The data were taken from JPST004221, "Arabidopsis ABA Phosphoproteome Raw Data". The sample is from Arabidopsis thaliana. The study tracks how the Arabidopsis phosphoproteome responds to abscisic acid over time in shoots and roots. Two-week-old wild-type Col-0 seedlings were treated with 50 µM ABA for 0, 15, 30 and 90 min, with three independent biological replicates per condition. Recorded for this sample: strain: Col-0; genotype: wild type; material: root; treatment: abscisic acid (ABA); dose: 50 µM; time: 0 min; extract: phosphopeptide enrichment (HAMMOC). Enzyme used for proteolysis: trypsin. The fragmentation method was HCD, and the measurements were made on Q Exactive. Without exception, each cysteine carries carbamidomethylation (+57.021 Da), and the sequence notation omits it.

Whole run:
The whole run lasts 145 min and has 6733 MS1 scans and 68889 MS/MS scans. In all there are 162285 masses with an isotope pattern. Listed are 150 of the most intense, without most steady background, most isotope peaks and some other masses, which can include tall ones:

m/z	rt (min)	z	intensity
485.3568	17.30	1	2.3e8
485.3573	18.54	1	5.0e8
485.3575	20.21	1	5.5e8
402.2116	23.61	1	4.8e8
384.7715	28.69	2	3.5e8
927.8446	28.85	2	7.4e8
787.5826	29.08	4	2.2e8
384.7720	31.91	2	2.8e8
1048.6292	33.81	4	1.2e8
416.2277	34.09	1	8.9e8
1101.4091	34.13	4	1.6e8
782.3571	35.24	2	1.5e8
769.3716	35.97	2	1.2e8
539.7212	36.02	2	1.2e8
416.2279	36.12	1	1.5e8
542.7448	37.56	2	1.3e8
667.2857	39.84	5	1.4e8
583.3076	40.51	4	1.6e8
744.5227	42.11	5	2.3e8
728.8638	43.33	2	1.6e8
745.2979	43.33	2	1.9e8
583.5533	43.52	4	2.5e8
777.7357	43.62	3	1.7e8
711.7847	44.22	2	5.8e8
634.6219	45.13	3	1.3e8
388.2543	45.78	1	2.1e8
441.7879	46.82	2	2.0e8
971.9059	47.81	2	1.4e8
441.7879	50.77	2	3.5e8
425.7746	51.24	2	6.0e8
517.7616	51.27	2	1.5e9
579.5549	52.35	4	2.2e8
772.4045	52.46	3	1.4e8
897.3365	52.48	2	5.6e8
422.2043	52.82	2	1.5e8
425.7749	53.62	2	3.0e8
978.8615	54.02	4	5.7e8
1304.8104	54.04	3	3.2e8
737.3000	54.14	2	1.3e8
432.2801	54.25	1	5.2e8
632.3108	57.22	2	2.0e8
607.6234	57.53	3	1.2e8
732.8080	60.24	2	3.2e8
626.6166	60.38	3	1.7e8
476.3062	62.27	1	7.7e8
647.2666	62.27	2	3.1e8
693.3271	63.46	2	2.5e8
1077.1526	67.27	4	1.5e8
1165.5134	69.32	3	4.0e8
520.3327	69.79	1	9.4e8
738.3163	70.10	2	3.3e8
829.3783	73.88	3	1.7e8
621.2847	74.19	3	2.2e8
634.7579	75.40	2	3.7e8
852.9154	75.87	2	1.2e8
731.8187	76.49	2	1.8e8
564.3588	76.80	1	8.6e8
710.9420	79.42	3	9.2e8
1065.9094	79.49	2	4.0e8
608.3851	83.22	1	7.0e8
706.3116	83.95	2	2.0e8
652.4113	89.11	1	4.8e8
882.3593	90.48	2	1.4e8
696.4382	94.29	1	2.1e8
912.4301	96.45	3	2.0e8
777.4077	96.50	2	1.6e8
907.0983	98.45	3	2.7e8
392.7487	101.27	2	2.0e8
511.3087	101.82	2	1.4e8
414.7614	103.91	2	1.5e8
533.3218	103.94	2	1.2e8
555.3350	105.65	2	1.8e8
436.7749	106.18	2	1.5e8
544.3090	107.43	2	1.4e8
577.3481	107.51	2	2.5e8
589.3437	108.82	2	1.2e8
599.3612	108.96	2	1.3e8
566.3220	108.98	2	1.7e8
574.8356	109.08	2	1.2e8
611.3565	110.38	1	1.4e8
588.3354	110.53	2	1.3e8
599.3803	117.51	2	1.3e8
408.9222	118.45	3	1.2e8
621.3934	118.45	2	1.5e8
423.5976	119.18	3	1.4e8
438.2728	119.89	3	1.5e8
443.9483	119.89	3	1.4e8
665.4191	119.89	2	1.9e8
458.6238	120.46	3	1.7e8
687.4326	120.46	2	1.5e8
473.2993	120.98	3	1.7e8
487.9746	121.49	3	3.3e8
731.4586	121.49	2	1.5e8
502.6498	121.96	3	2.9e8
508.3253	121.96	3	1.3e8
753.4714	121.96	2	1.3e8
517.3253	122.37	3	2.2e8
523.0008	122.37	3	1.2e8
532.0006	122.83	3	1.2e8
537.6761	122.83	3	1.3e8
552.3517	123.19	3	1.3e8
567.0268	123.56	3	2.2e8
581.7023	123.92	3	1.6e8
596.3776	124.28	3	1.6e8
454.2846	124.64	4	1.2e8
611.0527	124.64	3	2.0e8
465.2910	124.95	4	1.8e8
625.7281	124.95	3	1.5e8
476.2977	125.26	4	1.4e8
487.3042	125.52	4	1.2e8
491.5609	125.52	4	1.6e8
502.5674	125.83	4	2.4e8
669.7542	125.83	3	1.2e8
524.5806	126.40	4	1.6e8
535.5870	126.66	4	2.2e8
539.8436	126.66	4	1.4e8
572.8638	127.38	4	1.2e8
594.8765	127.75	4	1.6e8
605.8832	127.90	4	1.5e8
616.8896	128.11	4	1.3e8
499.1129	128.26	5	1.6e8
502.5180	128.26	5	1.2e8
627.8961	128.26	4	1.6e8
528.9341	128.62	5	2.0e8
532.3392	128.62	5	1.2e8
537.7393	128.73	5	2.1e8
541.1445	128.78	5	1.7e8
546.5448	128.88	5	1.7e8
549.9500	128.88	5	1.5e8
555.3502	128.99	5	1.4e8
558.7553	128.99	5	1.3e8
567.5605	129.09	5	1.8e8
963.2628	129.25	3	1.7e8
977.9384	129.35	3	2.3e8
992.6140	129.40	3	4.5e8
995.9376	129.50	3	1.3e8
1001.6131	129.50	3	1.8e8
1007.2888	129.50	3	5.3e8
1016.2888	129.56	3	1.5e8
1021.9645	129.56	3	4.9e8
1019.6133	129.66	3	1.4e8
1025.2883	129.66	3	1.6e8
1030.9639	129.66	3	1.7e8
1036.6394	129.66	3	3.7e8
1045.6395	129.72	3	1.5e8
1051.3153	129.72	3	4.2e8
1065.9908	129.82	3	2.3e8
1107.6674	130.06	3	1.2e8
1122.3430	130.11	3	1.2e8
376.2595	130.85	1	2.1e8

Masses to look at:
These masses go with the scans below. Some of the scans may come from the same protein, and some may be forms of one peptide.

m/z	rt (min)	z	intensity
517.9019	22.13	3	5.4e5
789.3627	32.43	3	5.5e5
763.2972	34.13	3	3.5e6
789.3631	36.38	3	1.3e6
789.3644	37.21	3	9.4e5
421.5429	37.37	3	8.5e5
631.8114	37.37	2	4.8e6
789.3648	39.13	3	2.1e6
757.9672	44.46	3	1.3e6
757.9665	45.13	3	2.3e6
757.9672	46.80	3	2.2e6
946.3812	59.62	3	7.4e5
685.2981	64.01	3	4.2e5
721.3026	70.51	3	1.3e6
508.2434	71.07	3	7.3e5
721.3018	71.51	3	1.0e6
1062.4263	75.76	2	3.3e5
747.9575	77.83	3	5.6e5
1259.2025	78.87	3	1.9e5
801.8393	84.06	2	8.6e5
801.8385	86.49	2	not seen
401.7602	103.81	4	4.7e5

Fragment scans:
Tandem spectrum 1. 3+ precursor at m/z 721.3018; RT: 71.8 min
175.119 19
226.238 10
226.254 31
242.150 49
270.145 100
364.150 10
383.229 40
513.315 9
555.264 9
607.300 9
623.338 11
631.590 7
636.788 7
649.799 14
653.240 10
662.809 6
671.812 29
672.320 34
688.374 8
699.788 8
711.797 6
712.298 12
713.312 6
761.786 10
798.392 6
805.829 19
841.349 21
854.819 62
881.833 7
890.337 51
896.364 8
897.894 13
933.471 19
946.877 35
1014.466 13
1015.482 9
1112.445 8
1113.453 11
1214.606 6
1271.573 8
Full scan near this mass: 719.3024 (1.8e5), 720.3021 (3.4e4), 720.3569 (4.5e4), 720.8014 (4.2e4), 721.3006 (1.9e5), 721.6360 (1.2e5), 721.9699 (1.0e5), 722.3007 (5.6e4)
Hits:
1. [Acetyl]-AGVLAGECSYSESGVSS[Phospho]HSR [very low, 35%]
2. [Acetyl]-AGVLAGECSYSESGVS[Phospho]SHSR [very low, 35%]
3. [Acetyl]-AGVLAGECSYSESGVSSHS[Phospho]R [very low, 20%]
Positional isomers that this scan does not fully resolve.
Peaks accounted for under the best match: 175.12 (y1), 653.24 (y5), 896.36 (y8), 1112.45 (y10), 761.79 (y13 2+), 854.82 (y15 2+), 890.34 (y16 2+), 946.88 (y17 2+), 631.59 (y17 3+), 270.15 (b3), 383.23 (b4), 555.26 (y5-H3PO4), 798.39 (y8-H3PO4), 1014.47 (y10-H3PO4), 805.83 (y15-H3PO4 2+), 841.35 (y16-H3PO4 2+), 897.89 (y17-H3PO4 2+), 242.15 (a3)

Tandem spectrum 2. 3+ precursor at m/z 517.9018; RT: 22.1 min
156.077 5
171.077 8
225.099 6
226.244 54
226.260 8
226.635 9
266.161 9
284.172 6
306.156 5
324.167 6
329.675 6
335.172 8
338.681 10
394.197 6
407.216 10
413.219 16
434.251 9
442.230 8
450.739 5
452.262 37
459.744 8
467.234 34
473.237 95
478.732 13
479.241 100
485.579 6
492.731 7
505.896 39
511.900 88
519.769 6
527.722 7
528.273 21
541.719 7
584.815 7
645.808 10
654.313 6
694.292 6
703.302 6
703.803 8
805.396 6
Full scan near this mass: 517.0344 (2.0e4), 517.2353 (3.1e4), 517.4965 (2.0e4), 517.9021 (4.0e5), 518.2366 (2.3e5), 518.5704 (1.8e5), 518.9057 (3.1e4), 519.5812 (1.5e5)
Hits:
1. ES[Phospho]SLHLESHPAHK [low, 55%]
2. ESS[Phospho]LHLESHPAHK [low, 40%]
Positional isomers that this scan does not fully resolve.
Peaks accounted for under the best match: 284.17 (y2), 452.26 (y4), 226.64 (y4 2+), 338.68 (y6 2+), 805.40 (y7), 459.74 (y8 2+), 528.27 (y9 2+), 584.82 (y10 2+), 703.30 (b12 2+), 266.16 (y2-H2O), 434.25 (y4-H2O), 329.68 (y6-H2O 2+), 394.20 (y7-H2O 2+), 450.74 (y8-H2O 2+), 541.72 (b9-H2O 2+), 654.31 (b12-H3PO4 2+), 694.29 (b12-H2O 2+), 511.90 (parent-H2O 3+), 306.16 (int(HPA)), 703.80 (b12 2+ M+1)

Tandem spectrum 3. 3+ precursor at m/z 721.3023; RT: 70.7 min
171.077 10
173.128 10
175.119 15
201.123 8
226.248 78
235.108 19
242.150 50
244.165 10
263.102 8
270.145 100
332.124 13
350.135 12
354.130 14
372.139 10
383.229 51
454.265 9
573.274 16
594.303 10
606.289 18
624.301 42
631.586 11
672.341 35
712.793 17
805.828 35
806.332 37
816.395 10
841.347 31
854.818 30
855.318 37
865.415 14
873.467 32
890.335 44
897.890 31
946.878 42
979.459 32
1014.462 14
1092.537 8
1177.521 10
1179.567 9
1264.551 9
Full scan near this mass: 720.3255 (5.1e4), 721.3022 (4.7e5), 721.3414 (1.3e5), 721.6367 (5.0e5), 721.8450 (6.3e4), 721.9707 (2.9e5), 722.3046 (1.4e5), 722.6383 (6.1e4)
Hits:
1. [Acetyl]-AGVLAGECSYS[Phospho]ESGVSSHSR [high, 85%]
2. [Acetyl]-AGVLAGECSYSES[Phospho]GVSSHSR [very low, 10%]
Positional isomers that this scan does not fully resolve.
Peaks accounted for under the best match: 175.12 (y1), 573.27 (y5), 672.34 (y6), 816.40 (y8), 854.82 (y15 2+), 890.34 (y16 2+), 946.88 (y17 2+), 631.59 (y17 3+), 171.08 (b2), 270.15 (b3), 383.23 (b4), 454.27 (b5), 1014.46 (y10-H3PO4), 1177.52 (y11-H3PO4), 1264.55 (y12-H3PO4), 712.79 (y13-H3PO4 2+), 805.83 (y15-H3PO4 2+), 841.35 (y16-H3PO4 2+), 897.89 (y17-H3PO4 2+), 242.15 (a3), 806.33 (y15-H3PO4 2+ M+1), 855.32 (y15 2+ M+1)

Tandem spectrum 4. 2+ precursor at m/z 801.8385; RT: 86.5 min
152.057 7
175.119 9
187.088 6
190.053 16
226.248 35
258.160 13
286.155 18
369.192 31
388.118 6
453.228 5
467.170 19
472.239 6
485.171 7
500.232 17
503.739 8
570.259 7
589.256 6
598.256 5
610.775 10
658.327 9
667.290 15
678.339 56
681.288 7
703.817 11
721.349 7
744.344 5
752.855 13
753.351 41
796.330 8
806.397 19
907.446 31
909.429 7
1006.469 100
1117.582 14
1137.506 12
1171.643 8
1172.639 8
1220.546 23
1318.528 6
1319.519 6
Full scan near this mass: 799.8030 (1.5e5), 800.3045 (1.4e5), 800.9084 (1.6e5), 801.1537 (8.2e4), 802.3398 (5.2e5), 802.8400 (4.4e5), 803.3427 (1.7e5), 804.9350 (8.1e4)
Hits:
1. [Acetyl]-M[Oxidation]ES[Phospho]PITQPQMFR [very high, 99%]
Peaks accounted for: 175.12 (y1), 453.23 (y3), 678.34 (y5), 806.40 (y6), 907.45 (y7), 1117.58 (y9), 190.05 (b1), 658.33 (y11-H3PO4 2+), 388.12 (b3-H3PO4), 485.17 (b4-H3PO4), 598.26 (b5-H3PO4), 752.86 (parent-H3PO4 2+)

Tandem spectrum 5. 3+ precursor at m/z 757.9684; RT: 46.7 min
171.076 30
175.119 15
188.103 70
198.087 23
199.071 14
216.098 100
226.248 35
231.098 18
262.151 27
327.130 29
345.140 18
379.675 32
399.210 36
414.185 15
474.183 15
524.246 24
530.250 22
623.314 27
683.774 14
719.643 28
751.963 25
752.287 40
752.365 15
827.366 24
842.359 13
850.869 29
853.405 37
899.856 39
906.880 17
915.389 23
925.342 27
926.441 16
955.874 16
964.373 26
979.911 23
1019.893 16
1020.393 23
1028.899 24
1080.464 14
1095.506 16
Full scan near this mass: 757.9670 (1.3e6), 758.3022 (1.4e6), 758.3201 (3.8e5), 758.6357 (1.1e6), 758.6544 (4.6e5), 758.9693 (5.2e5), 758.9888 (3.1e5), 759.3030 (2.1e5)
Hits:
1. NTEEGEM[Oxidation]VNNNVS[Phospho]PMMHSR [very high, 99%]
Peaks accounted for: 175.12 (y1), 262.15 (y2), 399.21 (y3), 530.25 (y4), 379.68 (y6 2+), 925.34 (y7), 683.77 (y11 2+), 899.86 (y15 2+), 964.37 (y16 2+), 1028.90 (y17 2+), 216.10 (b2), 345.14 (b3), 474.18 (b4), 1020.39 (b9), 827.37 (y7-H3PO4), 414.19 (y7-H3PO4 2+), 926.44 (y8-H3PO4), 850.87 (y15-H3PO4 2+), 915.39 (y16-H3PO4 2+), 979.91 (y17-H3PO4 2+), 1019.89 (y17-H2O 2+), 198.09 (b2-H2O), 199.07 (b2-NH3), 327.13 (b3-H2O), 188.10 (a2), 751.96 (parent-H2O 3+), 752.29 (parent-NH3 3+), 231.10 (int(TE))

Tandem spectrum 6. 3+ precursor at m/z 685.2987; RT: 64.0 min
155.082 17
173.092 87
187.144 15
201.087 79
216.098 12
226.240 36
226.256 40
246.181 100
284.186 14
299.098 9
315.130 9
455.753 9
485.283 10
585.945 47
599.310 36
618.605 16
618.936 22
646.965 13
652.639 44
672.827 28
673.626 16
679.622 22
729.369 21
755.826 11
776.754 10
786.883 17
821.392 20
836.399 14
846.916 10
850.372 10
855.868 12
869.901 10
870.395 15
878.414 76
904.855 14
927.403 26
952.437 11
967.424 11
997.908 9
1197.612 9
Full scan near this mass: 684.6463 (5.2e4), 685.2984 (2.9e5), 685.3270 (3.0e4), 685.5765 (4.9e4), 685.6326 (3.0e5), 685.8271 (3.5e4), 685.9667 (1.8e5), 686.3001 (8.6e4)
Hits:
1. AENS[Phospho]DLM[Oxidation]GTEHGEILDVK [high, 90%]
Peaks accounted for: 246.18 (y2), 455.75 (y8 2+), 1197.61 (y11), 599.31 (y11 2+), 672.83 (y12 2+), 729.37 (y13 2+), 786.88 (y14 2+), 927.40 (y16 2+), 618.61 (y16 3+), 201.09 (b2), 315.13 (b3), 904.86 (b16 2+), 821.39 (y15-H3PO4 2+), 878.41 (y16-H3PO4 2+), 855.87 (b16-H3PO4 2+), 173.09 (a2), 652.64 (parent-H3PO4 3+), 679.62 (parent-NH3 3+), 618.94 (y16 3+ M+1)

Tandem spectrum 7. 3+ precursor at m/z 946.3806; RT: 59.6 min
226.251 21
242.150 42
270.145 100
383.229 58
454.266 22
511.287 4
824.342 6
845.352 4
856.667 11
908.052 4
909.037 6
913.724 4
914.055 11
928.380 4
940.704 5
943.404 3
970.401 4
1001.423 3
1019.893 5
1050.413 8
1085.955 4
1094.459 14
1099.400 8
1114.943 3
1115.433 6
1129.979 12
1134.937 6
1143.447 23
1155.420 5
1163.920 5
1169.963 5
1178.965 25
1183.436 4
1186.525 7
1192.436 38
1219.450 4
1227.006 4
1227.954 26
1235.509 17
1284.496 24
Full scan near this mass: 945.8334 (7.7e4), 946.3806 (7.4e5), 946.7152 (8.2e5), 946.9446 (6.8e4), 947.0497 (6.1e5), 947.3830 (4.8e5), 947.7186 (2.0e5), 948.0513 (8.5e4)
Hits:
1. [Acetyl]-AGVLAGECSYSESGVS[Phospho]SHSRNS[Phospho]HEK [very low, 10%]
2. [Acetyl]-AGVLAGECSYSESGVSS[Phospho]HSRNS[Phospho]HEK [very low, 10%]
3. [Acetyl]-AGVLAGECSYSESGVSSHS[Phospho]RNS[Phospho]HEK [very low, 10%]
4. [Acetyl]-AGVLAGECSYS[Phospho]ESGVSSHSRNS[Phospho]HEK [very low, 10%]
Positional isomers that this scan does not fully resolve.
Peaks accounted for under the best match: 1099.40 (y18 2+), 1163.92 (y19 2+), 1192.44 (y20 2+), 1227.95 (y21 2+), 1284.50 (y22 2+), 856.67 (y22 3+), 270.15 (b3), 383.23 (b4), 454.27 (b5), 511.29 (b6), 845.35 (y15-H3PO4 2+), 970.40 (y17-H3PO4 2+), 1050.41 (y18-H3PO4 2+), 1114.94 (y19-H3PO4 2+), 1155.42 (y19-NH3 2+), 1183.44 (y20-H2O 2+), 1178.97 (y21-H3PO4 2+), 1219.45 (y21-NH3 2+), 1235.51 (y22-H3PO4 2+), 242.15 (a3), 913.72 (parent-H3PO4 3+), 940.70 (parent-NH3 3+), 914.06 (parent-H3PO4 3+ M+1)

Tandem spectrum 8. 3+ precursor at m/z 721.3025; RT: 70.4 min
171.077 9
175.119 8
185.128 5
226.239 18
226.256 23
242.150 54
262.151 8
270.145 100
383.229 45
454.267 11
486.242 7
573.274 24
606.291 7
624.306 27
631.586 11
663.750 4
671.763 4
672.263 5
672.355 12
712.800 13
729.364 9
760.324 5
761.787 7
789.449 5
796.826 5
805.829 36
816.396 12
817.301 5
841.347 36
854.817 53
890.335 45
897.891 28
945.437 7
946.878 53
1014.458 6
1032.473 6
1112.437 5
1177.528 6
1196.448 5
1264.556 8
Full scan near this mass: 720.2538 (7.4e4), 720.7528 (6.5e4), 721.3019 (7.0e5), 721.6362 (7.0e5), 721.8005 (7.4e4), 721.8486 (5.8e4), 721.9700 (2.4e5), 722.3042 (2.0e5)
Same precursor as scan 3 and at about the same time. Shared peaks include that scan's b5, y1, y5, y8, y15 2+, y16 2+, y17 2+ and y17 3+.
Hits:
1. [Acetyl]-AGVLAGECSYS[Phospho]ESGVSSHSR [high, 85%]
2. [Acetyl]-AGVLAGECS[Phospho]YSESGVSSHSR [very low, 15%]
Positional isomers that this scan does not fully resolve.
Peaks accounted for under the best match: 175.12 (y1), 262.15 (y2), 486.24 (y4), 573.27 (y5), 729.36 (y7), 816.40 (y8), 945.44 (y9), 1112.44 (y10), 761.79 (y13 2+), 854.82 (y15 2+), 890.34 (y16 2+), 946.88 (y17 2+), 631.59 (y17 3+), 171.08 (b2), 270.15 (b3), 383.23 (b4), 454.27 (b5), 1014.46 (y10-H3PO4), 1177.53 (y11-H3PO4), 1264.56 (y12-H3PO4), 712.80 (y13-H3PO4 2+), 817.30 (y14-H2O 2+), 805.83 (y15-H3PO4 2+), 841.35 (y16-H3PO4 2+), 897.89 (y17-H3PO4 2+), 242.15 (a3), 185.13 (int(LA))

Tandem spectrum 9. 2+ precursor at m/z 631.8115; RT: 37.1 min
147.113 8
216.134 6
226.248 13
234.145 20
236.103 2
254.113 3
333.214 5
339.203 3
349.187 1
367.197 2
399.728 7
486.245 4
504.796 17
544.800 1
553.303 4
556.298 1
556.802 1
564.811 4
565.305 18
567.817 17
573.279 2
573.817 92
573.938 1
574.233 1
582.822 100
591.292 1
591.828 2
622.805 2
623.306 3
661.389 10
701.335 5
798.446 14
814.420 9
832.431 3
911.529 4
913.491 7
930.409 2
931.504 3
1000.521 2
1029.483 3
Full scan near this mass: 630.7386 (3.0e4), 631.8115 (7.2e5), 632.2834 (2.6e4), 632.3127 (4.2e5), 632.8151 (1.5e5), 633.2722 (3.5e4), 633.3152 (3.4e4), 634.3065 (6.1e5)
Hits:
1. SS[Phospho]PLHSGALVSK [moderate, 75%]
2. S[Phospho]SPLHSGALVSK [very low, 25%]
Positional isomers that this scan does not fully resolve.
Peaks accounted for under the best match: 147.11 (y1), 234.15 (y2), 333.21 (y3), 661.39 (y7), 798.45 (y8), 399.73 (y8 2+), 911.53 (y9), 504.80 (y10 2+), 930.41 (b9), 1029.48 (b10), 216.13 (y2-H2O), 254.11 (b3-H3PO4), 367.20 (b4-H3PO4), 591.29 (b6-H3PO4), 832.43 (b9-H3PO4), 931.50 (b10-H3PO4), 582.82 (parent-H3PO4 2+), 622.81 (parent-H2O 2+), 623.31 (parent-H2O 2+ M+1)

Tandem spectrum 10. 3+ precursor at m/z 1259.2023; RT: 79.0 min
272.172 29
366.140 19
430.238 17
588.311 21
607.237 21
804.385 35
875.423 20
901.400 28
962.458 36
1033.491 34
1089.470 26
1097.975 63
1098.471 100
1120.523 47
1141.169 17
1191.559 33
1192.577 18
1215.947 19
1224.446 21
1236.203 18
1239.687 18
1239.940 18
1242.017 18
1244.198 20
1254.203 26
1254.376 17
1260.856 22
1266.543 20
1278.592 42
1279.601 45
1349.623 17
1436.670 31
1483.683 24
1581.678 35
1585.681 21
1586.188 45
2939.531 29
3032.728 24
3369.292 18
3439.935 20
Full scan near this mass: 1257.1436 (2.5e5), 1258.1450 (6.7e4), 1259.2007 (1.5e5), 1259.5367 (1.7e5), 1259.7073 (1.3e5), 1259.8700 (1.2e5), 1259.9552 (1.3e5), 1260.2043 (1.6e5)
Hits:
1. NFSEEPKS[Phospho]PGIWEPDEGDSSASASASASASESASAPR [high, 90%]
Peaks accounted for: 272.17 (y2), 430.24 (y4), 588.31 (y6), 804.39 (y8), 875.42 (y9), 962.46 (y10), 1033.49 (y11), 1120.52 (y12), 1191.56 (y13), 1278.59 (y14), 1349.62 (y15), 1436.67 (y16), 1097.98 (y24 2+), 607.24 (b5), 1266.54 (b11), 1581.68 (b13), 1089.47 (y24-NH3 2+), 901.40 (b8-H3PO4), 1483.68 (b13-H3PO4), 1098.47 (y24 2+ M+1), 1279.60 (y14 M+1)

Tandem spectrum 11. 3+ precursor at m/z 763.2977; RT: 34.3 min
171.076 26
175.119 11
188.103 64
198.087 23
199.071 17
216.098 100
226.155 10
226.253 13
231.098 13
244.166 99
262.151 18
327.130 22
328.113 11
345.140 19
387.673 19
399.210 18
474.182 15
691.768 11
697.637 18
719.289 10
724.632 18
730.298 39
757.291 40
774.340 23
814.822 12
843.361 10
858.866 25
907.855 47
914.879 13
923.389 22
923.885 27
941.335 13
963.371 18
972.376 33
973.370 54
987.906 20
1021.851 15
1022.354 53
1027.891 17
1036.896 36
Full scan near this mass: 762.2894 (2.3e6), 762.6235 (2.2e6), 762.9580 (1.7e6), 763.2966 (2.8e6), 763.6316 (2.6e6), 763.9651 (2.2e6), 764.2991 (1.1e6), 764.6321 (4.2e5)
Compared with scan 5, this peptide measures about 15.99 Da heavier. The peaks in common include that scan's b2, b3, b4, y1, y2 and y3. Shifted by that mass, divided by the ion's charge: scan 5's y6 2+ to 387.67, y7 to 941.34, y11 2+ to 691.77, y15 2+ to 907.86, y16 2+ to 972.38.
Hits:
1. NTEEGEM[Oxidation]VNNNVS[Phospho]PM[Oxidation]MHSR [low, 60%]
2. NTEEGEM[Oxidation]VNNNVS[Phospho]PMM[Oxidation]HSR [very low, 35%]
Positional isomers that this scan does not fully resolve.
Peaks accounted for under the best match: 175.12 (y1), 262.15 (y2), 399.21 (y3), 774.34 (y6), 387.67 (y6 2+), 941.34 (y7), 691.77 (y11 2+), 814.82 (y13 2+), 907.86 (y15 2+), 972.38 (y16 2+), 1036.90 (y17 2+), 216.10 (b2), 345.14 (b3), 474.18 (b4), 843.36 (y7-H3PO4), 858.87 (y15-H3PO4 2+), 923.39 (y16-H3PO4 2+), 963.37 (y16-H2O 2+), 987.91 (y17-H3PO4 2+), 1027.89 (y17-H2O 2+), 198.09 (b2-H2O), 199.07 (b2-NH3), 327.13 (b3-H2O), 328.11 (b3-NH3), 188.10 (a2), 757.29 (parent-H2O 3+), 231.10 (int(TE)), 923.89 (y16-H3PO4 2+ M+1)

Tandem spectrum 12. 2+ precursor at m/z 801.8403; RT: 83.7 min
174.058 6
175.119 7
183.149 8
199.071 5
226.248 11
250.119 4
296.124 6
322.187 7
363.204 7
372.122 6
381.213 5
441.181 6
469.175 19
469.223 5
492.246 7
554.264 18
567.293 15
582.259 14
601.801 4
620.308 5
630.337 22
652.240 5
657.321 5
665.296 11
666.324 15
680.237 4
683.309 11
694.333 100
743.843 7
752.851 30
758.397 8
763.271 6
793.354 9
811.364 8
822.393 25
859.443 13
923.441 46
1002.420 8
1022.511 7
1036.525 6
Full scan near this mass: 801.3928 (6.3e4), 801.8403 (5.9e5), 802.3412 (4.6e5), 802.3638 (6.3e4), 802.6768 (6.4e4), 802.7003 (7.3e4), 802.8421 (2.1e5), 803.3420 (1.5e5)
Hits:
1. [Acetyl]-MES[Phospho]PITQPQM[Oxidation]FR [very high, 99%]
Peaks accounted for: 175.12 (y1), 322.19 (y2), 469.22 (y3), 694.33 (y5), 822.39 (y6), 923.44 (y7), 1036.53 (y8), 567.29 (y9 2+), 174.06 (b1), 680.24 (b5), 630.34 (y5-CH4SO), 758.40 (y6-CH4SO), 859.44 (y7-CH4SO), 601.80 (y10-H3PO4 2+), 666.32 (y11-H3PO4 2+), 372.12 (b3-H3PO4), 469.18 (b4-H3PO4), 582.26 (b5-H3PO4), 683.31 (b6-H3PO4), 763.27 (b6-H2O), 811.36 (b7-H3PO4), 652.24 (a5), 752.85 (parent-H3PO4 2+)

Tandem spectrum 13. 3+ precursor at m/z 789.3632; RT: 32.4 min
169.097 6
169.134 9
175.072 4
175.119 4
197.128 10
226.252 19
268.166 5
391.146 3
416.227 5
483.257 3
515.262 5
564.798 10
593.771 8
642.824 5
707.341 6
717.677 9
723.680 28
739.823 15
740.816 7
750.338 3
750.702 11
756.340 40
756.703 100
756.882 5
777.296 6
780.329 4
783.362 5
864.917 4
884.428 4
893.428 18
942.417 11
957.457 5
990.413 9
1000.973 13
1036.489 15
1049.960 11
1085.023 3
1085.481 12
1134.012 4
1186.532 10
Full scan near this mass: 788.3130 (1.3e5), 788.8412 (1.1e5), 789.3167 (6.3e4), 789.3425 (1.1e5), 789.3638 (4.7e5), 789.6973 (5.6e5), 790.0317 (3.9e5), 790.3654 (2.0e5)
Hits:
1. VPASQGSEVESS[Phospho]VGGGSAQRPGSR [low, 55%]
2. VPASQGSEVES[Phospho]SVGGGSAQRPGSR [low, 45%]
Positional isomers that this scan does not fully resolve.
Peaks accounted for under the best match: 175.12 (y1), 416.23 (y4), 515.26 (y11 2+), 564.80 (y12 2+), 942.42 (y19 2+), 1049.96 (y21 2+), 1085.48 (y22 2+), 1134.01 (y23 2+), 756.34 (y23 3+), 197.13 (b2), 268.17 (b3), 483.26 (b5), 642.82 (y14-H3PO4 2+), 707.34 (y15-H3PO4 2+), 756.88 (y16-H3PO4 2+), 864.92 (y18-H3PO4 2+), 893.43 (y19-H3PO4 2+), 957.46 (y20-H3PO4 2+), 1000.97 (y21-H3PO4 2+), 1036.49 (y22-H3PO4 2+), 1085.02 (y23-H3PO4 2+), 169.13 (a2), 756.70 (parent-H3PO4 3+), 783.36 (parent-H2O 3+), 169.10 (int(PA))

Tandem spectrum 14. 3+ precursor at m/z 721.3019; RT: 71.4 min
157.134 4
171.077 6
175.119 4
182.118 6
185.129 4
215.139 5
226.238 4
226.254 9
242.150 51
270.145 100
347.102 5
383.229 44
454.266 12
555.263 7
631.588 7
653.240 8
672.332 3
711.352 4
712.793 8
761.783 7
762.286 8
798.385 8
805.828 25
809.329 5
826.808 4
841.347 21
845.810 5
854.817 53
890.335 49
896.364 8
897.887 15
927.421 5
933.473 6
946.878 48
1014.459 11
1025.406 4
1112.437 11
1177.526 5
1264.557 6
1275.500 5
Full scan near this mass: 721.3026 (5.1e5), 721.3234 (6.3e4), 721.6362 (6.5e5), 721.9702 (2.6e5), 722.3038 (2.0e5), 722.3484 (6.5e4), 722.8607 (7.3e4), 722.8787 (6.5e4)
Hits:
1. [Acetyl]-AGVLAGECSYSESGVSS[Phospho]HSR [very low, 35%]
2. [Acetyl]-AGVLAGECSYSESGVS[Phospho]SHSR [very low, 35%]
3. [Acetyl]-AGVLAGECSYSESGVSSHS[Phospho]R [very low, 25%]
Positional isomers that this scan does not fully resolve.
Peaks accounted for under the best match: 175.12 (y1), 653.24 (y5), 809.33 (y7), 896.36 (y8), 1025.41 (y9), 1112.44 (y10), 1275.50 (y11), 761.78 (y13 2+), 854.82 (y15 2+), 890.34 (y16 2+), 946.88 (y17 2+), 631.59 (y17 3+), 171.08 (b2), 270.15 (b3), 383.23 (b4), 454.27 (b5), 555.26 (y5-H3PO4), 711.35 (y7-H3PO4), 798.39 (y8-H3PO4), 927.42 (y9-H3PO4), 1014.46 (y10-H3PO4), 1177.53 (y11-H3PO4), 1264.56 (y12-H3PO4), 712.79 (y13-H3PO4 2+), 805.83 (y15-H3PO4 2+), 845.81 (y15-H2O 2+), 841.35 (y16-H3PO4 2+), 897.89 (y17-H3PO4 2+), 242.15 (a3), 157.13 (int(LA-CO)), 185.13 (int(LA)), 347.10 (int(GEC)), 762.29 (y13 2+ M+1)

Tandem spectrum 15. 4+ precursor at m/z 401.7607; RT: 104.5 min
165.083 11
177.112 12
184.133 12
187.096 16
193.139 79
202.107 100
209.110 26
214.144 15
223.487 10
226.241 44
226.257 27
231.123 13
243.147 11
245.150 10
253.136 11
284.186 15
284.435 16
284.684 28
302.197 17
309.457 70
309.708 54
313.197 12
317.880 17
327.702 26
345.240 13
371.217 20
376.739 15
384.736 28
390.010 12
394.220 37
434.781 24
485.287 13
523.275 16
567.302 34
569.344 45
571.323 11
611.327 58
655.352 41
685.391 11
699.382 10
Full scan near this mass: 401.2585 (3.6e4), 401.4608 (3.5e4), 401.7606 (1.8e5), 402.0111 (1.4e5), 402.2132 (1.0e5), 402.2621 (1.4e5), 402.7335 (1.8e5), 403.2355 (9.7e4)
Hits: not identified

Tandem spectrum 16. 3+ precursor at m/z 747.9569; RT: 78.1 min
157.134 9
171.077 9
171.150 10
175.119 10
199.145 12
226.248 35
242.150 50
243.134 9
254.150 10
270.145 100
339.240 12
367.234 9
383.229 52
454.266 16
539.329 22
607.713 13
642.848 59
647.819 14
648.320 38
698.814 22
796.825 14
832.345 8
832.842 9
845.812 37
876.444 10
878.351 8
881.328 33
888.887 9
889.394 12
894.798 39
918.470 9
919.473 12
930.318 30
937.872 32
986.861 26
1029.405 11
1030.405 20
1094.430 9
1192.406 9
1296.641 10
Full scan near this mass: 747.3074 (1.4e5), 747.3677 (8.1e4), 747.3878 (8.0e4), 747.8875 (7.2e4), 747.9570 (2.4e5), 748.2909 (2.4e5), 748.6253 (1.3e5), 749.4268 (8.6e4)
Hits:
1. [Acetyl]-AGVLAGECSYSES[Phospho]GVS[Phospho]SHSR [very low, 20%]
2. [Acetyl]-AGVLAGECSYSESGVS[Phospho]S[Phospho]HSR [very low, 20%]
3. [Acetyl]-AGVLAGECSYSES[Phospho]GVSS[Phospho]HSR [very low, 15%]
4. [Acetyl]-AGVLAGECSYSESGVS[Phospho]SHS[Phospho]R [very low, 10%]
Positional isomers that this scan does not fully resolve.
Peaks accounted for under the best match: 175.12 (y1), 1192.41 (y10), 894.80 (y15 2+), 930.32 (y16 2+), 986.86 (y17 2+), 171.08 (b2), 270.15 (b3), 383.23 (b4), 454.27 (b5), 878.35 (y8-H3PO4), 1094.43 (y10-H3PO4), 845.81 (y15-H3PO4 2+), 881.33 (y16-H3PO4 2+), 937.87 (y17-H3PO4 2+), 242.15 (a3)

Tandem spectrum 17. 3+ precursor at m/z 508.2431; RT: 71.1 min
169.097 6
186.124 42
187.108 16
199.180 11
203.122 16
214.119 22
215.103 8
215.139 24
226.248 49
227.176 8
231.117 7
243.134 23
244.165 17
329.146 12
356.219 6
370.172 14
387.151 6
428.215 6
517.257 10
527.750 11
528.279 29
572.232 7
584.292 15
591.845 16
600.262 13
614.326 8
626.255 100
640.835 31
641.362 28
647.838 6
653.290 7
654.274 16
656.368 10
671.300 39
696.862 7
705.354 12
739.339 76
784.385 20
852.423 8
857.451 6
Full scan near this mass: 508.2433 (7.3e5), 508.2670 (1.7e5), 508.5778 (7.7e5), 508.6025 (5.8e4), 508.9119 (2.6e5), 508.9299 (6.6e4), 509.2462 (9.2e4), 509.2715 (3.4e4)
Hits:
1. NVDVGDALISQS[Phospho]PK [high, 95%]
Peaks accounted for: 244.17 (y2), 626.26 (y5), 739.34 (y6), 370.17 (y6 2+), 852.42 (y7), 214.12 (b2), 329.15 (b3), 428.22 (b4), 600.26 (b6), 671.30 (b7), 784.39 (b8), 528.28 (y5-H3PO4), 641.36 (y6-H3PO4), 653.29 (b7-H2O), 654.27 (b7-NH3), 186.12 (a2), 187.11 (int(VD-CO)), 199.18 (int(LI-CO)), 215.10 (int(VD)), 227.18 (int(LI)), 387.15 (int(DVGD))

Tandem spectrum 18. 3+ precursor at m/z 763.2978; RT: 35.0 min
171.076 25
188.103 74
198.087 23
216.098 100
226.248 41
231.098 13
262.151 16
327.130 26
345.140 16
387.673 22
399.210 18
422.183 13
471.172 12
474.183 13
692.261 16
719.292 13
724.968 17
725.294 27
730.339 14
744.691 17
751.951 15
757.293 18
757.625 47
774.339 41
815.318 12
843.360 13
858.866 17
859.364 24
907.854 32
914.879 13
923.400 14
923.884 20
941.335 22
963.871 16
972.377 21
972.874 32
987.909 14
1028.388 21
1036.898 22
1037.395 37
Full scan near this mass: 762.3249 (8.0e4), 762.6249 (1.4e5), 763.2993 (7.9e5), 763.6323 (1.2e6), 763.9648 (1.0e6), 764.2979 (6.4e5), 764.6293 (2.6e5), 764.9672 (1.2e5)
Relative to scan 5, this peptide measures about 15.99 Da heavier. The peaks in common include scan 5's b2, b3, b4, y2 and y3. Moved by the same mass, divided by the ion's charge: that scan's y6 2+ to 387.67, y7 to 941.34, y15 2+ to 907.85, y16 2+ to 972.38, y17 2+ to 1036.90.
Hits:
1. NTEEGEM[Oxidation]VNNNVS[Phospho]PM[Oxidation]MHSR [low, 50%]
2. NTEEGEM[Oxidation]VNNNVS[Phospho]PMM[Oxidation]HSR [low, 40%]
Positional isomers that this scan does not fully resolve.
Peaks accounted for under the best match: 262.15 (y2), 399.21 (y3), 774.34 (y6), 387.67 (y6 2+), 941.34 (y7), 471.17 (y7 2+), 907.85 (y15 2+), 972.38 (y16 2+), 1036.90 (y17 2+), 216.10 (b2), 345.14 (b3), 474.18 (b4), 843.36 (y7-H3PO4), 422.18 (y7-H3PO4 2+), 858.87 (y15-H3PO4 2+), 963.87 (y16-NH3 2+), 987.91 (y17-H3PO4 2+), 1028.39 (y17-NH3 2+), 198.09 (b2-H2O), 327.13 (b3-H2O), 188.10 (a2), 757.29 (parent-H2O 3+), 757.63 (parent-NH3 3+), 231.10 (int(TE)), 859.36 (y15-H3PO4 2+ M+1), 972.87 (y16 2+ M+1), 1037.40 (y17 2+ M+1)

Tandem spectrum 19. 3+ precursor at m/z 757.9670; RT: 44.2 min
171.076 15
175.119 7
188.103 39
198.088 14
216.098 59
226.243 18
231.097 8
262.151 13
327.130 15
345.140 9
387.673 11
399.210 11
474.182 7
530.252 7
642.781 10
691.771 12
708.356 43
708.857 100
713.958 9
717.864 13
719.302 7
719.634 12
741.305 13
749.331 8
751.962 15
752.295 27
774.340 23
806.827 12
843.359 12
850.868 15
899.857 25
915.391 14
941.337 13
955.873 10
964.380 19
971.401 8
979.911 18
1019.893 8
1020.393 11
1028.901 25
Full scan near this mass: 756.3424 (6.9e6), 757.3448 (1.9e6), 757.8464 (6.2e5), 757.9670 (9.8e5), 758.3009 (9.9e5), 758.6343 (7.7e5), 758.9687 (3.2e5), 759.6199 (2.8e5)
The same precursor as scan 5, but 3 min earlier. A modification may sit on another residue here, which would move the fragments between the two sites. Recurring here: scan 5's b4, y1, y2, y3, y4, y15 2+, y16 2+ and y17 2+.
Hits:
1. NTEEGEMVNNNVS[Phospho]PM[Oxidation]MHSR [high, 95%]
Peaks accounted for: 175.12 (y1), 262.15 (y2), 399.21 (y3), 530.25 (y4), 774.34 (y6), 387.67 (y6 2+), 941.34 (y7), 691.77 (y11 2+), 741.31 (y12 2+), 806.83 (y13 2+), 899.86 (y15 2+), 964.38 (y16 2+), 1028.90 (y17 2+), 216.10 (b2), 345.14 (b3), 474.18 (b4), 843.36 (y7-H3PO4), 642.78 (y11-H3PO4 2+), 850.87 (y15-H3PO4 2+), 915.39 (y16-H3PO4 2+), 955.87 (y16-NH3 2+), 979.91 (y17-H3PO4 2+), 1019.89 (y17-H2O 2+), 1020.39 (y17-NH3 2+), 198.09 (b2-H2O), 327.13 (b3-H2O), 188.10 (a2), 751.96 (parent-H2O 3+), 752.30 (parent-NH3 3+), 231.10 (int(TE))

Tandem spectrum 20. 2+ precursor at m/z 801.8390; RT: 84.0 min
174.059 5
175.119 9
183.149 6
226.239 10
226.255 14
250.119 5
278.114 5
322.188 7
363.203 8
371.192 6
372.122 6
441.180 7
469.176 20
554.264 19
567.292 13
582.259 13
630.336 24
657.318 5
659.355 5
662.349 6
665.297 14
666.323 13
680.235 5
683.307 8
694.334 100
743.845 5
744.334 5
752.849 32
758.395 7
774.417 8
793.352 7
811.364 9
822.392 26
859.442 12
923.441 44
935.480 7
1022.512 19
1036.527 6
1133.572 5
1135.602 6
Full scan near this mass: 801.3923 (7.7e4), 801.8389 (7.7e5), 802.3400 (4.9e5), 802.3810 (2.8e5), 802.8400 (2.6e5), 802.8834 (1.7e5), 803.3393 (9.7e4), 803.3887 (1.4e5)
The same precursor as scan 12 and at about the same time. The peaks in common include scan 12's b5, y1, y2, y5, y6, y7, y8 and y9 2+.
Hits:
1. [Acetyl]-MES[Phospho]PITQPQM[Oxidation]FR [very high, 99%]
Peaks accounted for: 175.12 (y1), 322.19 (y2), 694.33 (y5), 822.39 (y6), 923.44 (y7), 1036.53 (y8), 1133.57 (y9), 567.29 (y9 2+), 174.06 (b1), 680.24 (b5), 630.34 (y5-CH4SO), 758.40 (y6-CH4SO), 859.44 (y7-CH4SO), 666.32 (y11-H3PO4 2+), 372.12 (b3-H3PO4), 469.18 (b4-H3PO4), 582.26 (b5-H3PO4), 683.31 (b6-H3PO4), 811.36 (b7-H3PO4), 752.85 (parent-H3PO4 2+)

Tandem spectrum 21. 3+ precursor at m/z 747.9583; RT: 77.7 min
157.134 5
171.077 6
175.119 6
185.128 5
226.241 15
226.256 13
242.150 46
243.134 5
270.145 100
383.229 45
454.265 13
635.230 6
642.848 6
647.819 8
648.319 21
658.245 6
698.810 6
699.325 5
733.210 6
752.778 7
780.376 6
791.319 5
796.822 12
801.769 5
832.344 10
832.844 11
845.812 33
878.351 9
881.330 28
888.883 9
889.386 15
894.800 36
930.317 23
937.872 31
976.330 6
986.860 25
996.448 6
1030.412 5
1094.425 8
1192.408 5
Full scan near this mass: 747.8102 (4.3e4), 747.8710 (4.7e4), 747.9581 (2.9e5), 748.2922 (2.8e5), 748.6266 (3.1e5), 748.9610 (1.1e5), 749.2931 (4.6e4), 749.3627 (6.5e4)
Hits:
1. [Acetyl]-AGVLAGECSYSESGVS[Phospho]SHS[Phospho]R [very low, 35%]
2. [Acetyl]-AGVLAGECSYSESGVS[Phospho]S[Phospho]HSR [very low, 35%]
3. [Acetyl]-AGVLAGECSYSESGVSS[Phospho]HS[Phospho]R [very low, 30%]
Positional isomers that this scan does not fully resolve.
Peaks accounted for under the best match: 175.12 (y1), 733.21 (y5), 976.33 (y8), 1192.41 (y10), 801.77 (y13 2+), 894.80 (y15 2+), 930.32 (y16 2+), 986.86 (y17 2+), 658.25 (y17 3+), 171.08 (b2), 270.15 (b3), 383.23 (b4), 454.27 (b5), 635.23 (y5-H3PO4), 791.32 (y7-H3PO4), 878.35 (y8-H3PO4), 1094.43 (y10-H3PO4), 752.78 (y13-H3PO4 2+), 845.81 (y15-H3PO4 2+), 881.33 (y16-H3PO4 2+), 937.87 (y17-H3PO4 2+), 242.15 (a3), 157.13 (int(LA-CO)), 185.13 (int(LA))

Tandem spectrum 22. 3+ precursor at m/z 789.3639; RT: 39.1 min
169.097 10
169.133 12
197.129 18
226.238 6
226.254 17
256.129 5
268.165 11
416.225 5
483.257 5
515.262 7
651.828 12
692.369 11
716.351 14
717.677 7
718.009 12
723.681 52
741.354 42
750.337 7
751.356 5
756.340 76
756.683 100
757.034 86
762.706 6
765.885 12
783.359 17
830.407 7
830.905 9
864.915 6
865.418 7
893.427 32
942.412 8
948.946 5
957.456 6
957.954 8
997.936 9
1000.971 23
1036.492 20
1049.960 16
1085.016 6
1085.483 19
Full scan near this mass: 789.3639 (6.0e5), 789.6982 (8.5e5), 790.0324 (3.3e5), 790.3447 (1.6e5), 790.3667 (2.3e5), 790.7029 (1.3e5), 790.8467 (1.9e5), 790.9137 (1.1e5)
Hits:
1. VPASQGS[Phospho]EVESSVGGGSAQRPGSR [very high, 99%]
Peaks accounted for: 416.23 (y4), 515.26 (y11 2+), 651.83 (y14 2+), 716.35 (y15 2+), 765.89 (y16 2+), 830.41 (y17 2+), 942.41 (y19 2+), 1049.96 (y21 2+), 1085.48 (y22 2+), 756.34 (y23 3+), 197.13 (b2), 268.17 (b3), 483.26 (b5), 864.92 (y18-H3PO4 2+), 893.43 (y19-H3PO4 2+), 957.46 (y20-H3PO4 2+), 997.94 (y20-NH3 2+), 1000.97 (y21-H3PO4 2+), 1036.49 (y22-H3PO4 2+), 1085.02 (y23-H3PO4 2+), 169.13 (a2), 783.36 (parent-H2O 3+), 256.13 (int(PAS)), 830.91 (y17 2+ M+1), 865.42 (y18-H3PO4 2+ M+1), 957.95 (y20-H3PO4 2+ M+1)

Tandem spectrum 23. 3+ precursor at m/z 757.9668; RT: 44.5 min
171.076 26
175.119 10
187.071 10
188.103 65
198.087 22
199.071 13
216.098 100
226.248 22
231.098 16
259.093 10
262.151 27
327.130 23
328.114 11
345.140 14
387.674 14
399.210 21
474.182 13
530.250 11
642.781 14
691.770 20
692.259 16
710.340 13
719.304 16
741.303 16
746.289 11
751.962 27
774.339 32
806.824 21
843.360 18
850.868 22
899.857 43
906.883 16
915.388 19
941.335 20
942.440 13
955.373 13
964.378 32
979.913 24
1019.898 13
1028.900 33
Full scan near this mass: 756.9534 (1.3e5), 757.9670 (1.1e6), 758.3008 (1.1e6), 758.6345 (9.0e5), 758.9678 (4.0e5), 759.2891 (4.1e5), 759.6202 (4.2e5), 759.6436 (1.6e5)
The same precursor as scan 19 and at about the same time. Recurring here: that scan's y6 2+, y7, y11 2+, y12 2+, y13 2+, y15 2+, y16 2+ and y17 2+.
Hits:
1. NTEEGEMVNNNVS[Phospho]PM[Oxidation]MHSR [very high, 98%]
Peaks accounted for: 175.12 (y1), 262.15 (y2), 399.21 (y3), 530.25 (y4), 774.34 (y6), 387.67 (y6 2+), 941.34 (y7), 691.77 (y11 2+), 741.30 (y12 2+), 806.82 (y13 2+), 899.86 (y15 2+), 964.38 (y16 2+), 1028.90 (y17 2+), 216.10 (b2), 345.14 (b3), 474.18 (b4), 710.34 (y6-CH4SO), 843.36 (y7-H3PO4), 642.78 (y11-H3PO4 2+), 850.87 (y15-H3PO4 2+), 915.39 (y16-H3PO4 2+), 955.37 (y16-H2O 2+), 979.91 (y17-H3PO4 2+), 1019.90 (y17-H2O 2+), 198.09 (b2-H2O), 199.07 (b2-NH3), 327.13 (b3-H2O), 328.11 (b3-NH3), 188.10 (a2), 751.96 (parent-H2O 3+), 187.07 (int(EG)), 231.10 (int(TE)), 259.09 (int(EE))

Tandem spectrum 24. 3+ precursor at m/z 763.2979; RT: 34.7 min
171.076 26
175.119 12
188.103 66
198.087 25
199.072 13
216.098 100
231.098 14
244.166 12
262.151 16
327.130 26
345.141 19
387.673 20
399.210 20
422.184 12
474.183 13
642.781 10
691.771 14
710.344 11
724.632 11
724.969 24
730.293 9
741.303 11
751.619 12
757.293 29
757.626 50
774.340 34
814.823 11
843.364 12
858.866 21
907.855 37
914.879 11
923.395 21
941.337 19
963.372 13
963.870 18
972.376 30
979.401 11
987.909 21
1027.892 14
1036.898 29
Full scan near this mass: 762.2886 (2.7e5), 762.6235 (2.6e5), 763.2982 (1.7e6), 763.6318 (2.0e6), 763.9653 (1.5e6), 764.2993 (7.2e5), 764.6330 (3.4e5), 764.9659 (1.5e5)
Against scan 5, the neutral mass is about 15.99 Da heavier. Recurring here: that scan's b2, b3, b4, y1, y2 and y3. Moved by the same mass, divided by the ion's charge: that scan's y6 2+ to 387.67, y7 to 941.34, y11 2+ to 691.77, y15 2+ to 907.86, y16 2+ to 972.38.
Hits:
1. NTEEGEM[Oxidation]VNNNVS[Phospho]PM[Oxidation]MHSR [moderate, 65%]
2. NTEEGEM[Oxidation]VNNNVS[Phospho]PMM[Oxidation]HSR [very low, 35%]
Positional isomers that this scan does not fully resolve.
Peaks accounted for under the best match: 175.12 (y1), 262.15 (y2), 399.21 (y3), 774.34 (y6), 387.67 (y6 2+), 941.34 (y7), 691.77 (y11 2+), 741.30 (y12 2+), 814.82 (y13 2+), 907.86 (y15 2+), 972.38 (y16 2+), 1036.90 (y17 2+), 216.10 (b2), 345.14 (b3), 474.18 (b4), 710.34 (y6-CH4SO), 843.36 (y7-H3PO4), 422.18 (y7-H3PO4 2+), 642.78 (y11-H3PO4 2+), 858.87 (y15-H3PO4 2+), 923.40 (y16-H3PO4 2+), 963.37 (y16-H2O 2+), 963.87 (y16-NH3 2+), 987.91 (y17-H3PO4 2+), 1027.89 (y17-H2O 2+), 198.09 (b2-H2O), 199.07 (b2-NH3), 327.13 (b3-H2O), 188.10 (a2), 757.29 (parent-H2O 3+), 757.63 (parent-NH3 3+), 231.10 (int(TE))

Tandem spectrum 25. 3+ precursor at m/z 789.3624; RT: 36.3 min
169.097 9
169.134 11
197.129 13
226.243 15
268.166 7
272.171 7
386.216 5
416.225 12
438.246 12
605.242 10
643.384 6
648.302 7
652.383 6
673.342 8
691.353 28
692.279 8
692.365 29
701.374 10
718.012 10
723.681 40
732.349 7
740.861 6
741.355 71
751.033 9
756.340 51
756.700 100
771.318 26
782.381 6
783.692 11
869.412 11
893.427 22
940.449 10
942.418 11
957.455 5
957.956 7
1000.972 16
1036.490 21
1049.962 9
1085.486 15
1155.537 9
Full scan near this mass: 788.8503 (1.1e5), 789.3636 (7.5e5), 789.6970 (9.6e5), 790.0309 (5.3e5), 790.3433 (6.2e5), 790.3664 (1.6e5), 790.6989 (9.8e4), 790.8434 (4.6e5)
Hits:
1. VPASQGSEVESSVGGGS[Phospho]AQRPGSR [very low, 35%]
2. VPASQGSEVESS[Phospho]VGGGSAQRPGSR [very low, 35%]
3. VPASQGS[Phospho]EVESSVGGGSAQRPGSR [very low, 10%]
4. VPASQGSEVES[Phospho]SVGGGSAQRPGSR [very low, 10%]
Positional isomers that this scan does not fully resolve.
Peaks accounted for under the best match: 416.23 (y4), 386.22 (y7 2+), 648.30 (y13 2+), 942.42 (y19 2+), 1049.96 (y21 2+), 1085.49 (y22 2+), 756.34 (y23 3+), 197.13 (b2), 268.17 (b3), 893.43 (y19-H3PO4 2+), 957.46 (y20-H3PO4 2+), 1000.97 (y21-H3PO4 2+), 1036.49 (y22-H3PO4 2+), 169.13 (a2), 756.70 (parent-H3PO4 3+), 783.69 (parent-NH3 3+), 169.10 (int(PA)), 957.96 (y20-H3PO4 2+ M+1)

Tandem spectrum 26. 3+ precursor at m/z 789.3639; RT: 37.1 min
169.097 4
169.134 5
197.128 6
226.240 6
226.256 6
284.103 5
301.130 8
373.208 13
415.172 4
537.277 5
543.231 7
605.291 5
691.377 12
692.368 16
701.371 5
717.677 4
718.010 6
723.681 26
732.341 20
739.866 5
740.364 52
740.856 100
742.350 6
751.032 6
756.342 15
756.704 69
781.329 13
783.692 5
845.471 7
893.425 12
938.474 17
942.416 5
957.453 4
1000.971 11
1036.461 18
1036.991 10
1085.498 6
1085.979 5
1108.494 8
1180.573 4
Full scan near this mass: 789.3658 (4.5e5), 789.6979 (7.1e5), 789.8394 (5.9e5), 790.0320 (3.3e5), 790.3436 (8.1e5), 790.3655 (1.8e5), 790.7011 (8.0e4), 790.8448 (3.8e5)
Hits:
1. VPASQGSEVESSVGGGSAQRPGS[Phospho]R [very low, 20%]
2. VPASQGSEVESSVGGGS[Phospho]AQRPGSR [very low, 10%]
3. VPASQGSEVESS[Phospho]VGGGSAQRPGSR [very low, 10%]
4. VPASQGSEVES[Phospho]SVGGGSAQRPGSR [very low, 10%]
Positional isomers that this scan does not fully resolve.
Peaks accounted for under the best match: 942.42 (y19 2+), 1085.50 (y22 2+), 197.13 (b2), 756.34 (b8), 893.43 (y19-H3PO4 2+), 957.45 (y20-H3PO4 2+), 1000.97 (y21-H3PO4 2+), 169.13 (a2), 756.70 (parent-H3PO4 3+), 783.69 (parent-NH3 3+)

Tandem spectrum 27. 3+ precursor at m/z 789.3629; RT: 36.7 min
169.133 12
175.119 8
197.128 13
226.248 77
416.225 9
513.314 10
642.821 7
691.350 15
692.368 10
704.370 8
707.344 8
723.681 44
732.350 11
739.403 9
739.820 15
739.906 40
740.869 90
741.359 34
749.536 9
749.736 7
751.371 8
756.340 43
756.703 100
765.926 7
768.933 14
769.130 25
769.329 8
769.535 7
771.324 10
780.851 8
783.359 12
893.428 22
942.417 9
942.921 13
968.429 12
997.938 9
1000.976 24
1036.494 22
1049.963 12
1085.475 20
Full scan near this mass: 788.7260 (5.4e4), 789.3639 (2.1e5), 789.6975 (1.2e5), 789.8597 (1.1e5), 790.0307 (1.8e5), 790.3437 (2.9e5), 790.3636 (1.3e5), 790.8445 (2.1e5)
Hits:
1. VPASQGSEVESS[Phospho]VGGGSAQRPGSR [very low, 30%]
2. VPASQGSEVES[Phospho]SVGGGSAQRPGSR [very low, 30%]
3. VPASQGSEVESSVGGGS[Phospho]AQRPGSR [very low, 25%]
Positional isomers that this scan does not fully resolve.
Peaks accounted for under the best match: 175.12 (y1), 416.23 (y4), 942.42 (y19 2+), 1049.96 (y21 2+), 1085.48 (y22 2+), 756.34 (y23 3+), 197.13 (b2), 642.82 (y14-H3PO4 2+), 707.34 (y15-H3PO4 2+), 893.43 (y19-H3PO4 2+), 997.94 (y20-NH3 2+), 1000.98 (y21-H3PO4 2+), 1036.49 (y22-H3PO4 2+), 169.13 (a2), 756.70 (parent-H3PO4 3+), 783.36 (parent-H2O 3+), 942.92 (y19 2+ M+1)

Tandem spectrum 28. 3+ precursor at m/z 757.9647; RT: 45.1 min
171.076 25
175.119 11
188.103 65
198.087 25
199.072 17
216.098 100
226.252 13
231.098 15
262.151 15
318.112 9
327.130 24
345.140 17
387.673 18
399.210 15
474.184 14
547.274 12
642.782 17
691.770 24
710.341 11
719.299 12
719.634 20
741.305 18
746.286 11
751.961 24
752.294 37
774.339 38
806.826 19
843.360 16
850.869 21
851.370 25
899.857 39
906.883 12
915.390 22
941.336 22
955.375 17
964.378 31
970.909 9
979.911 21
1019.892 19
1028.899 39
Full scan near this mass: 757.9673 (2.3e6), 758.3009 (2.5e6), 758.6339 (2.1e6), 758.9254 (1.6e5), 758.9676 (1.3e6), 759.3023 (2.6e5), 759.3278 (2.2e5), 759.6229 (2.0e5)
Same precursor as scan 23. The peaks in common include scan 23's y6 2+, y7, y11 2+, y12 2+, y13 2+, y15 2+, y16 2+ and y17 2+.
Hits:
1. NTEEGEMVNNNVS[Phospho]PM[Oxidation]MHSR [low, 55%]
2. NTEEGEMVNNNVS[Phospho]PMM[Oxidation]HSR [low, 40%]
Positional isomers that this scan does not fully resolve.
Peaks accounted for under the best match: 175.12 (y1), 262.15 (y2), 399.21 (y3), 774.34 (y6), 387.67 (y6 2+), 941.34 (y7), 691.77 (y11 2+), 741.31 (y12 2+), 806.83 (y13 2+), 899.86 (y15 2+), 964.38 (y16 2+), 1028.90 (y17 2+), 216.10 (b2), 345.14 (b3), 474.18 (b4), 710.34 (y6-CH4SO), 843.36 (y7-H3PO4), 642.78 (y11-H3PO4 2+), 850.87 (y15-H3PO4 2+), 915.39 (y16-H3PO4 2+), 955.38 (y16-H2O 2+), 979.91 (y17-H3PO4 2+), 1019.89 (y17-H2O 2+), 198.09 (b2-H2O), 199.07 (b2-NH3), 327.13 (b3-H2O), 188.10 (a2), 751.96 (parent-H2O 3+), 752.29 (parent-NH3 3+), 231.10 (int(TE)), 318.11 (int(GEM)), 851.37 (y15-H3PO4 2+ M+1)

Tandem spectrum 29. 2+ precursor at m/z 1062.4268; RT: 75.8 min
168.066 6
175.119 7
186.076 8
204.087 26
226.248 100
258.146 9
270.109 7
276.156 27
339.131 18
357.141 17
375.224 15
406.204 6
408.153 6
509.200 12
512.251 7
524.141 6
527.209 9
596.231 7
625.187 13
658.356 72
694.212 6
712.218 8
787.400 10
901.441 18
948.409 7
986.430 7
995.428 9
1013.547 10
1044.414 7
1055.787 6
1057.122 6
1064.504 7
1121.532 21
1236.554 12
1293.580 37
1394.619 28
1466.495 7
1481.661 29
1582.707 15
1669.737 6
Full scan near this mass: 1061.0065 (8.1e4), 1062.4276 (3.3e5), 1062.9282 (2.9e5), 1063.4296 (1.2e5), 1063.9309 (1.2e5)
Hits:
1. [Acetyl]-ASS[Phospho]SSTSTGDGYNEPWVEK [low, 50%]
2. [Acetyl]-AS[Phospho]SSSTSTGDGYNEPWVEK [low, 40%]
3. [Acetyl]-ASSS[Phospho]STSTGDGYNEPWVEK [very low, 5%]
Positional isomers that this scan does not fully resolve.
Peaks accounted for under the best match: 276.16 (y2), 375.22 (y3), 658.36 (y5), 787.40 (y6), 901.44 (y7), 1064.50 (y8), 1121.53 (y9), 1236.55 (y10), 1293.58 (y11), 1394.62 (y12), 1481.66 (y13), 1582.71 (y14), 1669.74 (y15), 1466.50 (b14), 258.15 (y2-H2O), 270.11 (b3-H3PO4), 357.14 (b4-H3PO4), 524.14 (b5-H2O), 625.19 (b6-H2O), 712.22 (b7-H2O), 512.25 (int(EPWV))

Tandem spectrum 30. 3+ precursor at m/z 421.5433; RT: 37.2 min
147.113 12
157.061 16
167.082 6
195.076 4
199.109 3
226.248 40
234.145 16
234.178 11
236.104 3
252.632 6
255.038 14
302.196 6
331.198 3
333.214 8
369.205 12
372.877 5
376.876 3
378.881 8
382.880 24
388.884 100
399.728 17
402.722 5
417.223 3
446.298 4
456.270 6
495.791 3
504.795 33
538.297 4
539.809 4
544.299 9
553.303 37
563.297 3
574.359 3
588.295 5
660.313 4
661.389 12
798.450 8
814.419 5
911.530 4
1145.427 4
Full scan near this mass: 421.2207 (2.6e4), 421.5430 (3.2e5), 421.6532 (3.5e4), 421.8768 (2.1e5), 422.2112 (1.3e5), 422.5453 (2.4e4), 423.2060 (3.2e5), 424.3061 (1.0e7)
Hits:
1. SS[Phospho]PLHSGALVSK [high, 90%]
2. S[Phospho]SPLHSGALVSK [very low, 10%]
Positional isomers that this scan does not fully resolve.
Peaks accounted for under the best match: 147.11 (y1), 234.15 (y2), 333.21 (y3), 446.30 (y4), 574.36 (y6), 661.39 (y7), 331.20 (y7 2+), 798.45 (y8), 399.73 (y8 2+), 911.53 (y9), 456.27 (y9 2+), 504.80 (y10 2+), 588.30 (y11 2+), 255.04 (b2), 495.79 (y10-H2O 2+), 157.06 (b2-H3PO4), 252.63 (b5-H3PO4 2+), 388.88 (parent-H3PO4 3+), 563.30 (int(PLHSGA))

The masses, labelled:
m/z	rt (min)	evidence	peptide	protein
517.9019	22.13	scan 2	ES[Phospho]SLHLESHPAHK (site uncertain)	CYCT1-5
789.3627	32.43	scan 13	VPASQGSEVESS[Phospho]VGGGSAQRPGSR (site uncertain)	CYCT1-5
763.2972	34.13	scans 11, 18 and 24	NTEEGEM[Oxidation]VNNNVS[Phospho]PM[Oxidation]MHSR (site uncertain)	CYCT1-5
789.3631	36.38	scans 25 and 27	VPASQGSEVESSVGGGS[Phospho]AQRPGSR (site uncertain)	CYCT1-5
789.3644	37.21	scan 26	VPASQGSEVESSVGGGSAQRPGS[Phospho]R (only a guess)	CYCT1-5, if the peptide is right
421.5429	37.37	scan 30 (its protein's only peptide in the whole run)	SS[Phospho]PLHSGALVSK (site uncertain)	OSCA1.3 (rests on one peptide)
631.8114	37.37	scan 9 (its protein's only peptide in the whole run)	SS[Phospho]PLHSGALVSK (site uncertain)	OSCA1.3 (rests on one peptide)
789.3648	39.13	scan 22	VPASQGS[Phospho]EVESSVGGGSAQRPGSR	CYCT1-5
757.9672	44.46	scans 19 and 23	NTEEGEMVNNNVS[Phospho]PM[Oxidation]MHSR	CYCT1-5
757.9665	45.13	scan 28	NTEEGEMVNNNVS[Phospho]PM[Oxidation]MHSR (site uncertain)	CYCT1-5
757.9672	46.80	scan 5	NTEEGEM[Oxidation]VNNNVS[Phospho]PMMHSR	CYCT1-5
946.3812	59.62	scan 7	[Acetyl]-AGVLAGECSYSESGVS[Phospho]SHSRNS[Phospho]HEK (only a guess)	CYCT1-5, if the peptide is right
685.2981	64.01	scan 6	AENS[Phospho]DLM[Oxidation]GTEHGEILDVK	CYCT1-5
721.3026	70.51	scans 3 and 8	[Acetyl]-AGVLAGECSYS[Phospho]ESGVSSHSR (site uncertain)	CYCT1-5
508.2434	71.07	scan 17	NVDVGDALISQS[Phospho]PK	CYCT1-5
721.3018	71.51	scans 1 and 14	[Acetyl]-AGVLAGECSYSESGVSS[Phospho]HSR (site uncertain)	CYCT1-5
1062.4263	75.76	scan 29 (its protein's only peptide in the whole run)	[Acetyl]-ASS[Phospho]SSTSTGDGYNEPWVEK (site uncertain)	RFC2 (rests on one peptide)
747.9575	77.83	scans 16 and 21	[Acetyl]-AGVLAGECSYSESGVS[Phospho]SHS[Phospho]R (site uncertain)	CYCT1-5
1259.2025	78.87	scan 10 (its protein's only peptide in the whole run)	NFSEEPKS[Phospho]PGIWEPDEGDSSASASASASASESASAPR	PUX7 (rests on one peptide)
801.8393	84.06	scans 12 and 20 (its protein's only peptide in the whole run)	[Acetyl]-MES[Phospho]PITQPQM[Oxidation]FR	Alpha/beta-Hydrolases superfamily protein (A8MQE3) (rests on one peptide)
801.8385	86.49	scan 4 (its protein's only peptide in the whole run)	[Acetyl]-M[Oxidation]ES[Phospho]PITQPQMFR	Alpha/beta-Hydrolases superfamily protein (A8MQE3) (rests on one peptide)
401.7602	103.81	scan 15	unknown	-

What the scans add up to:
- Scans 1, 2, 3, 5, 6, 8, 11, 13, 14, 17, 18, 19, 21, 22, 23, 24, 25, 27 and 28: 6 peptides of Cyclin-T1-5 (CYCT1-5, Q9FKE6). These scans cover residues 2-21, 272-295, 360-372, 412-425, 488-505 and 510-528 of its 579 residues. Scans 7, 16 and 26 may belong here too.